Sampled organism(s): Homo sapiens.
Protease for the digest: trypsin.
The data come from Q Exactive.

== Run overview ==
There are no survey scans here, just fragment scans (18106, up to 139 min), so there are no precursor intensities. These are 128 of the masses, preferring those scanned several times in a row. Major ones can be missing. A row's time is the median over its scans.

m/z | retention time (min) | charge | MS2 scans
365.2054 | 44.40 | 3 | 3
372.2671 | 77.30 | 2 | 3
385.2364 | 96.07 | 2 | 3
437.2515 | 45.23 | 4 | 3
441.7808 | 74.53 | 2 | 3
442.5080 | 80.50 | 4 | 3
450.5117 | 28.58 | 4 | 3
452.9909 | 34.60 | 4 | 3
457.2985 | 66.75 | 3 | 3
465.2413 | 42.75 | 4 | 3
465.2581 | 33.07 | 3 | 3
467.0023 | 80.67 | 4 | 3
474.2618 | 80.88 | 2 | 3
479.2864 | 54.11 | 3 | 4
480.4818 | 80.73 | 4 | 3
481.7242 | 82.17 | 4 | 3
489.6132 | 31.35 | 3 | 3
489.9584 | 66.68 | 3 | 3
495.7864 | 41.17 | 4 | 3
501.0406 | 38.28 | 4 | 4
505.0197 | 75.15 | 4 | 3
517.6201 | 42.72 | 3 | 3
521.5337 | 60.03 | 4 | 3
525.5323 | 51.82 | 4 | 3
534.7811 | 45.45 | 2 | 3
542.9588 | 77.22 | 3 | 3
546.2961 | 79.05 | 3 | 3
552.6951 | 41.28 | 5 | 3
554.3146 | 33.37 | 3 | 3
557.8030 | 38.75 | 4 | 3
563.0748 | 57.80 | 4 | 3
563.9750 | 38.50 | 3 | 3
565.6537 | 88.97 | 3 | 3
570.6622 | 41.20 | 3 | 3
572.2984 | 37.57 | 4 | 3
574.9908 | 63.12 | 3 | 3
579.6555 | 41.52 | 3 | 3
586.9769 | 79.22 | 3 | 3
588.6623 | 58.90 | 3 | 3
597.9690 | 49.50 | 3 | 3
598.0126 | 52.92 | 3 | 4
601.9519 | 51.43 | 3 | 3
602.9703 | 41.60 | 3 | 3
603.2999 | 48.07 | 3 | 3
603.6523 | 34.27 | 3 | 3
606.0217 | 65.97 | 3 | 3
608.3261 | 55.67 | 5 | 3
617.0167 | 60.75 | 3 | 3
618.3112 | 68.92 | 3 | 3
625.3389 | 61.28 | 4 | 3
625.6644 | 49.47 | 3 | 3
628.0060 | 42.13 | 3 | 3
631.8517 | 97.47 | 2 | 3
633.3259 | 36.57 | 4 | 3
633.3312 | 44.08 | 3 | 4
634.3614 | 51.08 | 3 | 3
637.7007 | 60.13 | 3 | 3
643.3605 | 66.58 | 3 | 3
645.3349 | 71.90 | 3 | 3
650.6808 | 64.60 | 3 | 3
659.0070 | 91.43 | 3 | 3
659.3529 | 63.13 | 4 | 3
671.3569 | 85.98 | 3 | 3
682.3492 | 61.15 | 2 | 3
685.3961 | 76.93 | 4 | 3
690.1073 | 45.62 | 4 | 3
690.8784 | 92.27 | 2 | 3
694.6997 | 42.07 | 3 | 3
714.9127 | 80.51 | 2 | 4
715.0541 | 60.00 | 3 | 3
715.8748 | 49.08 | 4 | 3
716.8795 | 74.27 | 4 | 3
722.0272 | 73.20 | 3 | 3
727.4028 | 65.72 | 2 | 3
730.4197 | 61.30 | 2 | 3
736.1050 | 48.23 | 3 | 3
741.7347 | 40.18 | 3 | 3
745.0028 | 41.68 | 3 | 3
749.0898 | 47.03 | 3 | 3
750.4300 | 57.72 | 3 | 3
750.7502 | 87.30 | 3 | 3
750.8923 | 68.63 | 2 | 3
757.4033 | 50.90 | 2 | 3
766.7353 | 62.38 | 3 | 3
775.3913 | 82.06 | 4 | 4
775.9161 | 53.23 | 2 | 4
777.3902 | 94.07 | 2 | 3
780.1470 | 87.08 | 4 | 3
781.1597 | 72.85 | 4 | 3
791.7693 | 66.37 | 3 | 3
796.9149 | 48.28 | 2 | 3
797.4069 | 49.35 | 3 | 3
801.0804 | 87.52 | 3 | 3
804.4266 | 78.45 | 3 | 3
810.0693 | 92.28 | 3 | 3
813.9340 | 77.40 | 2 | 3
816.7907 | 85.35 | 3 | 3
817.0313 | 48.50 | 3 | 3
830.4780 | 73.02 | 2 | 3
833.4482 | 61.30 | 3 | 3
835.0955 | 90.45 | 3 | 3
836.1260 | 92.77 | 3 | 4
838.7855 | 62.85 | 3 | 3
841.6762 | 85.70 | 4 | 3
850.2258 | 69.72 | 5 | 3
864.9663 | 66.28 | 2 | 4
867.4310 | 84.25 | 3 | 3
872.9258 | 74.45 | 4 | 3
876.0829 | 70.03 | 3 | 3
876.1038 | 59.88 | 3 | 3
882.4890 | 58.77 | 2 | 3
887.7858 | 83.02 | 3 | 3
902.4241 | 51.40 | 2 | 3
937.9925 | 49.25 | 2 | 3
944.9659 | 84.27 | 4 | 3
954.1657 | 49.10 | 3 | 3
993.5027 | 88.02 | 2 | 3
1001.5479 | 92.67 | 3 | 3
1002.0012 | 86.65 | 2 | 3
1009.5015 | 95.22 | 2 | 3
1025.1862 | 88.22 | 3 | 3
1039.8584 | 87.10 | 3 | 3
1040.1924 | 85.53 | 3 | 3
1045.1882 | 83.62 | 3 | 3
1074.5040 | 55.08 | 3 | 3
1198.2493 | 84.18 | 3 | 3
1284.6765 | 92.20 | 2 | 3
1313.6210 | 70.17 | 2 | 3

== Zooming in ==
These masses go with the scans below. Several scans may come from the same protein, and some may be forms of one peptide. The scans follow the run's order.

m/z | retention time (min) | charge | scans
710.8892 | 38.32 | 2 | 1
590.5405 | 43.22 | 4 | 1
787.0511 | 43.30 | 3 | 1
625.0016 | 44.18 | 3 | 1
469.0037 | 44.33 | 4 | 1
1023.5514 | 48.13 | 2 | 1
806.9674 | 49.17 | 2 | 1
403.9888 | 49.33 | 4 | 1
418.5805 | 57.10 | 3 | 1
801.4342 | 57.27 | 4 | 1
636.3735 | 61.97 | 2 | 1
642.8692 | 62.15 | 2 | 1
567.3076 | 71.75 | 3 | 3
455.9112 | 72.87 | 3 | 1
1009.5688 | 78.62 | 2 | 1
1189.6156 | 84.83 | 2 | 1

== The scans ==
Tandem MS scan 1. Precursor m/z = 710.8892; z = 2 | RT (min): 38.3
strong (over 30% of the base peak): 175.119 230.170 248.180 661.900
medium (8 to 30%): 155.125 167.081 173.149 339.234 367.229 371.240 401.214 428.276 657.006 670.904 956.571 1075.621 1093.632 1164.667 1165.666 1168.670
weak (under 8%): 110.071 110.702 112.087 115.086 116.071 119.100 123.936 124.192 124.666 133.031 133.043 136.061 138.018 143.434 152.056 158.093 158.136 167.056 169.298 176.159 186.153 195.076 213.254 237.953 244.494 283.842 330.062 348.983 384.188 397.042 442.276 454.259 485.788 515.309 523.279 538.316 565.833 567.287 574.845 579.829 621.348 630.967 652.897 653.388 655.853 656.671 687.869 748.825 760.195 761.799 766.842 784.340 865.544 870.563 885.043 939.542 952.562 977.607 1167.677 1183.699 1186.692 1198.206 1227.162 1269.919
Peptide: not identified

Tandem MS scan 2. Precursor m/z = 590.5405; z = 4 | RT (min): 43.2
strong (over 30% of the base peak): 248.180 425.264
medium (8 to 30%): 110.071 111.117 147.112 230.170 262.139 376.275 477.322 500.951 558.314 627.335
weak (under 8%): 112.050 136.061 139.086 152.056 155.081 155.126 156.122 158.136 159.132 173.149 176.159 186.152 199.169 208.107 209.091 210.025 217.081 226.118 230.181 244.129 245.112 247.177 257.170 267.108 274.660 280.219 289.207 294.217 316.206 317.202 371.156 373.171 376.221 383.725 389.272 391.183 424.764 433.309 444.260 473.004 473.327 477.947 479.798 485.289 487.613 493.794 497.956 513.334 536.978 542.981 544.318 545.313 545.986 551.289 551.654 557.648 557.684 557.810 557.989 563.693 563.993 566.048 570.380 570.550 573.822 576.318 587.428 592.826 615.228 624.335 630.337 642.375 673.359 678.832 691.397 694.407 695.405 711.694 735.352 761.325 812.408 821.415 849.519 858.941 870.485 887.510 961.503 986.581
Peptide: [TMT6plex]-K[TMT6plex]FDHES[Phospho]SPGTDEDK[TMT6plex] (uncertain); or [TMT6plex]-K[TMT6plex]FDHESS[Phospho]PGTDEDK[TMT6plex] (uncertain); or [TMT6plex]-K[TMT6plex]FDHESSPGT[Phospho]DEDK[TMT6plex] (outside chance)
Matched peaks, taking the likeliest candidate: y1 = 376.275; b1 = 587.428; b1(2+) = 294.217; b3 = 849.519; b3(2+) = 425.264; b4 = 986.581; b4(2+) = 493.794; b5(2+) = 558.314; b6-98(2+) = 592.826; b11-98(2+) = 821.415; parent-98(4+) = 566.048; int PGTD = 371.156; int PGTDED = 615.228; immonium H = 110.071; cleaved tag = 230.170

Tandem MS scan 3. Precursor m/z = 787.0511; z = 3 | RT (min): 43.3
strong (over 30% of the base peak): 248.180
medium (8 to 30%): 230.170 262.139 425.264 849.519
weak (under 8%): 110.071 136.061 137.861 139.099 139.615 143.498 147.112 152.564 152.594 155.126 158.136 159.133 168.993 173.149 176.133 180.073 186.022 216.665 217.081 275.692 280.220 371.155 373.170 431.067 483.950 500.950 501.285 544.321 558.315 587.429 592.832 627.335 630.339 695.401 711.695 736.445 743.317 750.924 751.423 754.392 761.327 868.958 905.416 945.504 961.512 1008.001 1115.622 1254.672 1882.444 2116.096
Peptide: [TMT6plex]-K[TMT6plex]FDHES[Phospho]SPGTDEDK[TMT6plex] (uncertain); or [TMT6plex]-K[TMT6plex]FDHESS[Phospho]PGTDEDK[TMT6plex] (outside chance); or [TMT6plex]-K[TMT6plex]FDHESSPGT[Phospho]DEDK[TMT6plex] (outside chance)
Matched peaks, taking the likeliest candidate: b1 = 587.429; b3 = 849.519; b3(2+) = 425.264; b5 = 1115.622; b5(2+) = 558.315; parent-98(3+) = 754.392; int PGTD = 371.155; immonium H = 110.071; cleaved tag = 230.170

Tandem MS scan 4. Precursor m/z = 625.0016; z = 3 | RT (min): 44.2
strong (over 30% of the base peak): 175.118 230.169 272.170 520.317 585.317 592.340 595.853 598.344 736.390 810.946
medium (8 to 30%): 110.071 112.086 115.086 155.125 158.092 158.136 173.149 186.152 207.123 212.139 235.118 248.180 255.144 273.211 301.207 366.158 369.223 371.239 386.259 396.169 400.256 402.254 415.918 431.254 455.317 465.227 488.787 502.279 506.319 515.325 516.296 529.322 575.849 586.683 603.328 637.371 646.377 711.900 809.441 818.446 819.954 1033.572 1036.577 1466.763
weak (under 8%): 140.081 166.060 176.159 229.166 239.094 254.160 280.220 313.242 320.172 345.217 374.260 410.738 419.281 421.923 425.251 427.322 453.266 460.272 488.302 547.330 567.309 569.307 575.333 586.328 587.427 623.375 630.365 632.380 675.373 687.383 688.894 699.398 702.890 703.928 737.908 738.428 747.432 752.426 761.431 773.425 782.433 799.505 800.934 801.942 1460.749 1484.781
Peptide: [TMT6plex]-ATNS[Phospho]PK[TMT6plex]PHMVPR (secure)
Matched peaks: y1 = 175.118; y2 = 272.170; y3 = 371.239; y4 = 502.279; y5(2+) = 320.172; y6 = 736.390; y7(2+) = 547.330; y8(2+) = 595.853; b1 = 301.207; b2 = 402.254; b3 = 516.296; b6(2+) = 569.307; y1-17 = 158.092; y2-18 = 254.160; y2-17 = 255.144; y9-98(2+) = 630.365; y10-98(2+) = 687.383; y11-98(2+) = 737.908; b4-98 = 585.317; b6-98(2+) = 520.317; b8-98(2+) = 637.371; b9-98(2+) = 702.890; b10-98(2+) = 752.426; a1 = 273.211; a2 = 374.260; a3 = 488.302; parent-98(3+) = 592.340; int PHM = 366.158; int PHMV = 465.227; immonium H = 110.071; immonium R-17 = 112.086; cleaved tag = 230.169

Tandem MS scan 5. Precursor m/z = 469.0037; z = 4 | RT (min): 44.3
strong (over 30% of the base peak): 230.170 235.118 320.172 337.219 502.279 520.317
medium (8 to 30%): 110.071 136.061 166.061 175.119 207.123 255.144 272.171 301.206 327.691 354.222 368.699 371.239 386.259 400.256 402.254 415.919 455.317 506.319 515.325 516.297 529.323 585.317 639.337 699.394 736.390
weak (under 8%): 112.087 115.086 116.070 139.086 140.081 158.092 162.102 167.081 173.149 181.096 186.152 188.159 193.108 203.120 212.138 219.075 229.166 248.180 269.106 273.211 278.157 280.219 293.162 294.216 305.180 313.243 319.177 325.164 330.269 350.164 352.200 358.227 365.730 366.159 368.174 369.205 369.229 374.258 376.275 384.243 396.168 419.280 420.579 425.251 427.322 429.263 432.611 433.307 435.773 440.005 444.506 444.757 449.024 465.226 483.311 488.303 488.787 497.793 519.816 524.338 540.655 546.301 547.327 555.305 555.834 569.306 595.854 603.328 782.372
Same neutral mass as scan 4, in a different charge state and at about the same time. Shared peaks include scan 4's y1, y2, y3, y4, y5(2+), y6, y7(2+) and y8(2+).
Peptide: [TMT6plex]-ATNS[Phospho]PK[TMT6plex]PHMVPR (secure)
Matched peaks: y1 = 175.119; y2 = 272.171; y3 = 371.239; y4 = 502.279; y5 = 639.337; y5(2+) = 320.172; y6 = 736.390; y6(2+) = 368.699; y7(2+) = 547.327; y8(2+) = 595.854; b1 = 301.206; b2 = 402.254; b3 = 516.297; b6(2+) = 569.306; y1-17 = 158.092; y2-17 = 255.144; b2-18 = 384.243; b4-98 = 585.317; b6-98(2+) = 520.317; a1 = 273.211; a2 = 374.258; a3 = 488.303; parent-98(4+) = 444.506; int PH-28 = 207.123; int PH = 235.118; int HM = 269.106; int PHM = 366.159; int HMV = 368.174; int PK[TMT6plex]-28 = 427.322; int PK[TMT6plex] = 455.317; int PHMV = 465.226; immonium H = 110.071; immonium R-17 = 112.087; cleaved tag = 230.170; parent-98(4+)+i = 444.757

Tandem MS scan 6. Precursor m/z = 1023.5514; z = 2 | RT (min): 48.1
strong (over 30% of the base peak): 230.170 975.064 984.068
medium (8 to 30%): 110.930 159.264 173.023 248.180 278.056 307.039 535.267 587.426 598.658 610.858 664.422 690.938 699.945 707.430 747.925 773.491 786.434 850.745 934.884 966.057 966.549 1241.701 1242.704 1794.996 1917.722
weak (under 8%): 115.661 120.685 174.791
Peptide: [TMT6plex]-K[TMT6plex]ADRDQS[Phospho]PFSK[TMT6plex] (probable)
Matched peaks: y4 = 707.430; b1 = 587.426; b3 = 773.491; b7-98 = 1241.701; cleaved tag = 230.170

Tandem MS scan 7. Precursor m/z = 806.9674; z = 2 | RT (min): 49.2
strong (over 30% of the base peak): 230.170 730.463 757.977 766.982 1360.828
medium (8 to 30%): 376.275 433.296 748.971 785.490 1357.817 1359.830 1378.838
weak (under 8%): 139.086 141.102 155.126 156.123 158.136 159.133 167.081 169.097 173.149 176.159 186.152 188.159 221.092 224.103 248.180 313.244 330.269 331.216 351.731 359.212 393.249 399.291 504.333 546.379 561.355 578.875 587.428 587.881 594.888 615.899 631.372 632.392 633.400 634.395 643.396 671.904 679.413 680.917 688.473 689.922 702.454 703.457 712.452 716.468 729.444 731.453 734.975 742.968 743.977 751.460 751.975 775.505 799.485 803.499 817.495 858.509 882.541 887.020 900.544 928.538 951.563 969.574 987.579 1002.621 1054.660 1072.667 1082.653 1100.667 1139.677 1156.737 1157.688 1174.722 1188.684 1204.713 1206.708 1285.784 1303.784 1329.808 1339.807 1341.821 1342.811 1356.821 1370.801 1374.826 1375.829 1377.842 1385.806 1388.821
Peptide: [TMT6plex]-EK[TMT6plex]S[Phospho]PSLGK[TMT6plex] (secure)
Matched peaks: y1 = 376.275; y2 = 433.296; y3 = 546.379; y5 = 730.463; b1 = 359.212; b2 = 716.468; y5-18 = 712.452; y6-98 = 799.485; y7-98 = 1156.737; y7-98(2+) = 578.875; b3-98 = 785.490; b4-98 = 882.541; b5-98 = 969.574; b6-98 = 1082.653; b7-98 = 1139.677; a1 = 331.216; a2 = 688.473; parent-98(2+) = 757.977; cleaved tag = 230.170

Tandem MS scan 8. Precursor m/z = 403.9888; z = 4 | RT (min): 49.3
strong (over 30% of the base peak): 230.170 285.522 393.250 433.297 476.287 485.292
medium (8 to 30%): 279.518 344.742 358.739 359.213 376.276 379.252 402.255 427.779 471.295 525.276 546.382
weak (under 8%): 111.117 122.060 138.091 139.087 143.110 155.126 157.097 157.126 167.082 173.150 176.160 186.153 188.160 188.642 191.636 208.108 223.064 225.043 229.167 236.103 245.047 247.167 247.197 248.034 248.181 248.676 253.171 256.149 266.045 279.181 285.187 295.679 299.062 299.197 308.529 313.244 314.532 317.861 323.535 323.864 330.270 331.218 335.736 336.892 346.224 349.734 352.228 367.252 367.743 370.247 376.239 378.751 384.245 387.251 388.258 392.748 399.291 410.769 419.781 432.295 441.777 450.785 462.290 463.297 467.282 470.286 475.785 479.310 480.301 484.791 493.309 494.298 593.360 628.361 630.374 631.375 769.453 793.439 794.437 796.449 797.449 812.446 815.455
The same neutral mass as scan 7, at another charge and at about the same time. The peaks in common include scan 7's b1, y1, y2 and y3.
Peptide: [TMT6plex]-EK[TMT6plex]S[Phospho]PSLGK[TMT6plex] (probable); or [TMT6plex]-EK[TMT6plex]SPS[Phospho]LGK[TMT6plex] (outside chance)
Matched peaks, taking the likeliest candidate: y1 = 376.276; y1(2+) = 188.642; y2 = 433.297; y3 = 546.382; b1 = 359.213; b2(2+) = 358.739; b2-18(2+) = 349.734; b3-98(2+) = 393.250; b4-98(2+) = 441.777; b5-98(2+) = 485.292; b5-18(2+) = 525.276; a1 = 331.218; cleaved tag = 230.170

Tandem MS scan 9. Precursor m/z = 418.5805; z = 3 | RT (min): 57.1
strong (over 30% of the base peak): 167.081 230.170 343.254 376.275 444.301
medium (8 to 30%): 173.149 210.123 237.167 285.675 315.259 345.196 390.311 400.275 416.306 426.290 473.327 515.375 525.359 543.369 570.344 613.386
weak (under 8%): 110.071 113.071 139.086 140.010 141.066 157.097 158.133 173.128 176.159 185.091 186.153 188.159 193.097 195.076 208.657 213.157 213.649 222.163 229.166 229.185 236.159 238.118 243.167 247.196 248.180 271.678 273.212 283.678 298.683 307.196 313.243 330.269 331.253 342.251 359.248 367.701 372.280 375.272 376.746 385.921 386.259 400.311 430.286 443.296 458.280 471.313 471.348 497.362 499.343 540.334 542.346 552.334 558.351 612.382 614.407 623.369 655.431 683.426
Peptide: [TMT6plex]-LTVAS[Phospho]PK[TMT6plex] (secure)
Matched peaks: y1 = 376.275; y2 = 473.327; y2(2+) = 237.167; b1 = 343.254; b2 = 444.301; b3 = 543.369; b4 = 614.407; y1-17 = 359.248; y3-98 = 542.346; y3-98(2+) = 271.678; y4-98 = 613.386; y4-98(2+) = 307.196; b2-18 = 426.290; b3-18 = 525.359; b5-98 = 683.426; a1 = 315.259; a2 = 416.306; a3 = 515.375; parent-98(3+) = 385.921; cleaved tag = 230.170

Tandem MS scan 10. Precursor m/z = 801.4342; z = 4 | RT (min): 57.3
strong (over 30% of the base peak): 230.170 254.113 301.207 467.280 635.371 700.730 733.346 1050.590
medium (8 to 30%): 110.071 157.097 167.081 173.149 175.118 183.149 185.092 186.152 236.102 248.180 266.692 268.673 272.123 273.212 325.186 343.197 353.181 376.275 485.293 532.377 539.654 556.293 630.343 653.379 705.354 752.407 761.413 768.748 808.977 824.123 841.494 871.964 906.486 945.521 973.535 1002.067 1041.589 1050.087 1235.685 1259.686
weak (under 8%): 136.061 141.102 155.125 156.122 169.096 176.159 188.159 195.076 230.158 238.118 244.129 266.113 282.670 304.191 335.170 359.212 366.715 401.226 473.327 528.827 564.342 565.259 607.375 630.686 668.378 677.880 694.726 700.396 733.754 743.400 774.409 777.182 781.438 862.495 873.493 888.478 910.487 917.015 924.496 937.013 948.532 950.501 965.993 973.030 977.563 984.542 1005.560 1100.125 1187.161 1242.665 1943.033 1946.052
Peptide: [TMT6plex]-APS[Phospho]PAPSSVPLGSEK[TMT6plex]PSNVSQDRK[TMT6plex] (secure)
Matched peaks: y1 = 376.275; y2 = 532.377; y2(2+) = 266.692; y5 = 862.495; y9 = 1259.686; y9(2+) = 630.343; y10(2+) = 808.977; y10(3+) = 539.654; y11(2+) = 873.493; y12(2+) = 917.015; y13(2+) = 945.521; y13(3+) = 630.686; y14(2+) = 1002.067; y14(3+) = 668.378; y15(2+) = 1050.590; y15(3+) = 700.730; y16(2+) = 1100.125; y16(3+) = 733.754; y18(2+) = 1187.161; y19(2+) = 1235.685; y19(3+) = 824.123; b1 = 301.207; b3 = 565.259; b5 = 733.346; y9-17 = 1242.665; y13-17(2+) = 937.013; y15-18(2+) = 1041.589; b3-98 = 467.280; b5-98 = 635.371; b8-98 = 906.486; b9-98 = 1005.560; a1 = 273.212; a5 = 705.354; int PA-28 = 141.102; int PS-28 = 157.097; int PS-18 = 167.081; int PA = 169.096; int PS = 185.092; int PSS-18 = 254.113; int PSS = 272.123; int PAPS = 353.181; int PLGSEK[TMT6plex] = 841.494; cleaved tag = 230.170

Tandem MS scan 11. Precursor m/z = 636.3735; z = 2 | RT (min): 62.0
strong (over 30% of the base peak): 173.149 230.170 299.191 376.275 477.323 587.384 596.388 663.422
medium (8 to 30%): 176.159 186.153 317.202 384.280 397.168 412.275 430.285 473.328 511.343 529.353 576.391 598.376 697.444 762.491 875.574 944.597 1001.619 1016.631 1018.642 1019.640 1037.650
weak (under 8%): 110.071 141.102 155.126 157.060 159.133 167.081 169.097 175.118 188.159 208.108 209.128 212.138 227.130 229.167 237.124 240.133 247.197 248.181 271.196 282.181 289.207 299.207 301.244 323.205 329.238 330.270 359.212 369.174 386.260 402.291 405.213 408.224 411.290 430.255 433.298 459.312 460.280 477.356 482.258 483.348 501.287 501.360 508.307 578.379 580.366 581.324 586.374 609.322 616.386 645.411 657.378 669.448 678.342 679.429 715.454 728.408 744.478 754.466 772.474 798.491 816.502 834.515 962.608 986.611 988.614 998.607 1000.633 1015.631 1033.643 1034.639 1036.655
Peptide: [TMT6plex]-S[Phospho]LVSVTK[TMT6plex] (secure)
Matched peaks: y1 = 376.275; y2 = 477.323; y3 = 576.391; y4 = 663.422; y5 = 762.491; y6 = 875.574; b1 = 397.168; b3 = 609.322; y2-18 = 459.312; y4-18 = 645.411; y5-18 = 744.478; b2-98 = 412.275; b3-98 = 511.343; b4-98 = 598.376; b4-18 = 678.342; b5-98 = 697.444; b6-98 = 798.491; a1 = 369.174; a2 = 482.258; a3 = 581.324; parent-98(2+) = 587.384; cleaved tag = 230.170

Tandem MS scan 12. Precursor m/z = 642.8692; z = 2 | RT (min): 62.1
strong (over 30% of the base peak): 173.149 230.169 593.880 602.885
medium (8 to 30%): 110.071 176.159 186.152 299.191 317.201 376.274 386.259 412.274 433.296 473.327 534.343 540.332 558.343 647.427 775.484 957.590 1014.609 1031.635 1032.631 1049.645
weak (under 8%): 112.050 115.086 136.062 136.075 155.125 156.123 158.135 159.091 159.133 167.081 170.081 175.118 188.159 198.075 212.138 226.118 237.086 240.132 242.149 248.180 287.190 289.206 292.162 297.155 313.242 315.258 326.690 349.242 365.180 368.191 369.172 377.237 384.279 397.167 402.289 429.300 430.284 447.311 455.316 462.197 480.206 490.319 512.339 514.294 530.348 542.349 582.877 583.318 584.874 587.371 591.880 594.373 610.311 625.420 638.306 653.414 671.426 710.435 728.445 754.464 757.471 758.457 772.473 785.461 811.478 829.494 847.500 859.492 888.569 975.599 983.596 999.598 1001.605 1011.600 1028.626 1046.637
Peptide: [TMT6plex]-S[Phospho]LQLTGK[TMT6plex] (secure)
Matched peaks: y1 = 376.274; y2 = 433.296; y3 = 534.343; y4 = 647.427; y5 = 775.484; y6 = 888.569; b1 = 397.167; b3 = 638.306; y5-18 = 757.471; y5-17 = 758.457; b2-98 = 412.274; b3-98 = 540.332; b4-98 = 653.414; b5-98 = 754.464; b6-98 = 811.478; a1 = 369.172; a3 = 610.311; parent-98(2+) = 593.880; cleaved tag = 230.169

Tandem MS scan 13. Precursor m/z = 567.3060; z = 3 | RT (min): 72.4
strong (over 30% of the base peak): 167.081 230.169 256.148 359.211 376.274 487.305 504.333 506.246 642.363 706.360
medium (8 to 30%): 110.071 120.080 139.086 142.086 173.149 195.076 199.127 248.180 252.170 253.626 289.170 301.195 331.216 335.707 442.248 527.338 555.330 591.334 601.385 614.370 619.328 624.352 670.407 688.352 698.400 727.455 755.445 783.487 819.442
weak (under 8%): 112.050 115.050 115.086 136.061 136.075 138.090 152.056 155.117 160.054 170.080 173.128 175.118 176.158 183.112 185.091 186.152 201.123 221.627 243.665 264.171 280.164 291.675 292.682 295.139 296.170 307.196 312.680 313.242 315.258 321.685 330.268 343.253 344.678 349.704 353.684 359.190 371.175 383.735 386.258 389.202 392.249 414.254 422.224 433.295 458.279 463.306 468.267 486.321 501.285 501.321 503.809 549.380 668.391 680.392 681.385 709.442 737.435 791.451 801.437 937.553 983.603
Peptide: [TMT6plex]-EM[Oxidation]ISLLS[Phospho]PQK[TMT6plex] (secure)
Matched peaks: y1 = 376.274; y2 = 504.333; y3 = 601.385; y3(2+) = 301.195; b1 = 359.211; b2 = 506.246; b3 = 619.328; b4 = 706.360; b5 = 819.442; y2-18 = 486.321; y2-17 = 487.305; y3-17(2+) = 292.682; y4-98 = 670.407; y4-98(2+) = 335.707; y5-98 = 783.487; y5-98(2+) = 392.249; y7-98 = 983.603; b2-64 = 442.248; b3-64 = 555.330; b4-64 = 642.363; b4-18 = 688.352; b5-64 = 755.445; b5-18 = 801.437; a1 = 331.216; a3 = 591.334; a5 = 791.451; cleaved tag = 230.169

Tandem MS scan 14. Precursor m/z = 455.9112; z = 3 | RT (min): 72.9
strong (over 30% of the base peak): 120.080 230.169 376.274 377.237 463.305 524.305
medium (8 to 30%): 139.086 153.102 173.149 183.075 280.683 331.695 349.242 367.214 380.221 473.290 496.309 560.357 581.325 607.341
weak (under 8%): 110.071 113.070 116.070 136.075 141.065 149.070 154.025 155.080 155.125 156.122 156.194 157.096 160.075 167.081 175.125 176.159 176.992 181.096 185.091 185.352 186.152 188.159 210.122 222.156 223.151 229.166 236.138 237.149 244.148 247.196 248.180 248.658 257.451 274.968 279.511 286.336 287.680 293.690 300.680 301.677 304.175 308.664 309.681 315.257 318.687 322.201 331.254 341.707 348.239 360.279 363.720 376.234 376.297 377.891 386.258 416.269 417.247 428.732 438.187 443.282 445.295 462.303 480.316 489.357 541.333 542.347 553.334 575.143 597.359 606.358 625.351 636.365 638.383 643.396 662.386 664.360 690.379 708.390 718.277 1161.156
Peptide: [TMT6plex]-FFTT[Phospho]PSK[TMT6plex] (secure)
Matched peaks: y1 = 376.274; y2 = 463.305; y3 = 560.357; y3(2+) = 280.683; b1 = 377.237; b2 = 524.305; b3 = 625.351; y2-18 = 445.295; y2-18(2+) = 223.151; y3-18 = 542.347; y4-98 = 643.396; y4-98(2+) = 322.201; b3-18 = 607.341; b4-98 = 708.390; a1 = 349.242; a2 = 496.309; a3 = 597.359; int PS-28 = 157.096; int PS-18 = 167.081; int PS = 185.091; immonium F = 120.080; cleaved tag = 230.169

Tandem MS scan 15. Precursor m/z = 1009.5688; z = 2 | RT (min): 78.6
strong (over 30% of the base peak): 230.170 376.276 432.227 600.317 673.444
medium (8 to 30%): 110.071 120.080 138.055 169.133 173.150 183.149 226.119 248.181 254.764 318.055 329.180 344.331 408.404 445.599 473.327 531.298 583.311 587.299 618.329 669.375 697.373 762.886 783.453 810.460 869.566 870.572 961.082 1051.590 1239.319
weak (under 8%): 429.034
Peptide: [TMT6plex]-SDVS[Phospho]PIIQPVPSIK[TMT6plex] (secure)
Matched peaks: y1 = 376.276; y4 = 673.444; y6 = 869.566; b2 = 432.227; b3 = 531.298; b4-98 = 600.317; b5-98 = 697.373; b6-98 = 810.460; b8-98 = 1051.590; int QP = 226.119; cleaved tag = 230.170; y6+i = 870.572

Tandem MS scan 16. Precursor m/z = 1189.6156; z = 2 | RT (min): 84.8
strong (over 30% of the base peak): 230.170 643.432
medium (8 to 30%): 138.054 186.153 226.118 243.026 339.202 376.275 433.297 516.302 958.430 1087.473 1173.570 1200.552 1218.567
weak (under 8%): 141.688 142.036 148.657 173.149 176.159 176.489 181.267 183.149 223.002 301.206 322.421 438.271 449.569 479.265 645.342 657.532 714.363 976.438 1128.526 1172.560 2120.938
Peptide: [TMT6plex]-ATNES[Phospho]EDEIPQLVPIGK[TMT6plex] (secure)
Matched peaks: y1 = 376.275; y2 = 433.297; y4 = 643.432; b1 = 301.206; b3 = 516.302; b4 = 645.342; b5-98 = 714.363; b7-98 = 958.430; b8-98 = 1087.473; b9-98 = 1200.552; int PQ = 226.118; int IPQ = 339.202; int PQLV = 438.271; cleaved tag = 230.170

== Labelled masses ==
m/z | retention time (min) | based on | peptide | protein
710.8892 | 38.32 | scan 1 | unknown | -
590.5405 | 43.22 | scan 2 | [TMT6plex]-K[TMT6plex]FDHES[Phospho]SPGTDEDK[TMT6plex] (site uncertain) | PPIG
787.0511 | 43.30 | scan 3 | [TMT6plex]-K[TMT6plex]FDHES[Phospho]SPGTDEDK[TMT6plex] (site uncertain) | PPIG
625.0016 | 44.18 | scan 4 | [TMT6plex]-ATNS[Phospho]PK[TMT6plex]PHMVPR | ANKRD17
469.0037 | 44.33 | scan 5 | [TMT6plex]-ATNS[Phospho]PK[TMT6plex]PHMVPR | ANKRD17
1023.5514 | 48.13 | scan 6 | [TMT6plex]-K[TMT6plex]ADRDQS[Phospho]PFSK[TMT6plex] | PPIG
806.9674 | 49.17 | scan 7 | [TMT6plex]-EK[TMT6plex]S[Phospho]PSLGK[TMT6plex] | RSL1D1
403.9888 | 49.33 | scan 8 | [TMT6plex]-EK[TMT6plex]S[Phospho]PSLGK[TMT6plex] (site uncertain) | RSL1D1
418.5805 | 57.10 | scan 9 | [TMT6plex]-LTVAS[Phospho]PK[TMT6plex] | ANKRD17
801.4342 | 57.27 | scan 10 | [TMT6plex]-APS[Phospho]PAPSSVPLGSEK[TMT6plex]PSNVSQDRK[TMT6plex] | ANKRD17
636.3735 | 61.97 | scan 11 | [TMT6plex]-S[Phospho]LVSVTK[TMT6plex] | HSP90AB1 (or a close relative)
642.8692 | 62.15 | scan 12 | [TMT6plex]-S[Phospho]LQLTGK[TMT6plex] | SUCO
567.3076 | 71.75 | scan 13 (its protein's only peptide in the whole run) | [TMT6plex]-EM[Oxidation]ISLLS[Phospho]PQK[TMT6plex] | SSX2IP (rests on one peptide)
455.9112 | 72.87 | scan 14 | [TMT6plex]-FFTT[Phospho]PSK[TMT6plex] | RSL1D1
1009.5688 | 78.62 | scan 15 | [TMT6plex]-SDVS[Phospho]PIIQPVPSIK[TMT6plex] | USP8
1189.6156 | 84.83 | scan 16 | [TMT6plex]-ATNES[Phospho]EDEIPQLVPIGK[TMT6plex] | RSL1D1

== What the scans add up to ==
- Scans 2, 3 and 6: 2 peptides of Peptidyl-prolyl cis-trans isomerase G (PPIG, Q13427). These scans cover residues 681-691 and 739-752 of its 754 residues.
- Scans 4, 5, 9 and 10: 3 peptides of Ankyrin repeat domain-containing protein 17 (ANKRD17, O75179). These scans cover residues 1705-1711, 1937-1948 and 2399-2422 of its 2603 residues.
- Scans 7, 8, 14 and 16: 3 peptides of Ribosomal L1 domain-containing protein 1 (RSL1D1, O76021). These scans cover residues 357-373, 441-448 and 462-468 of its 490 residues.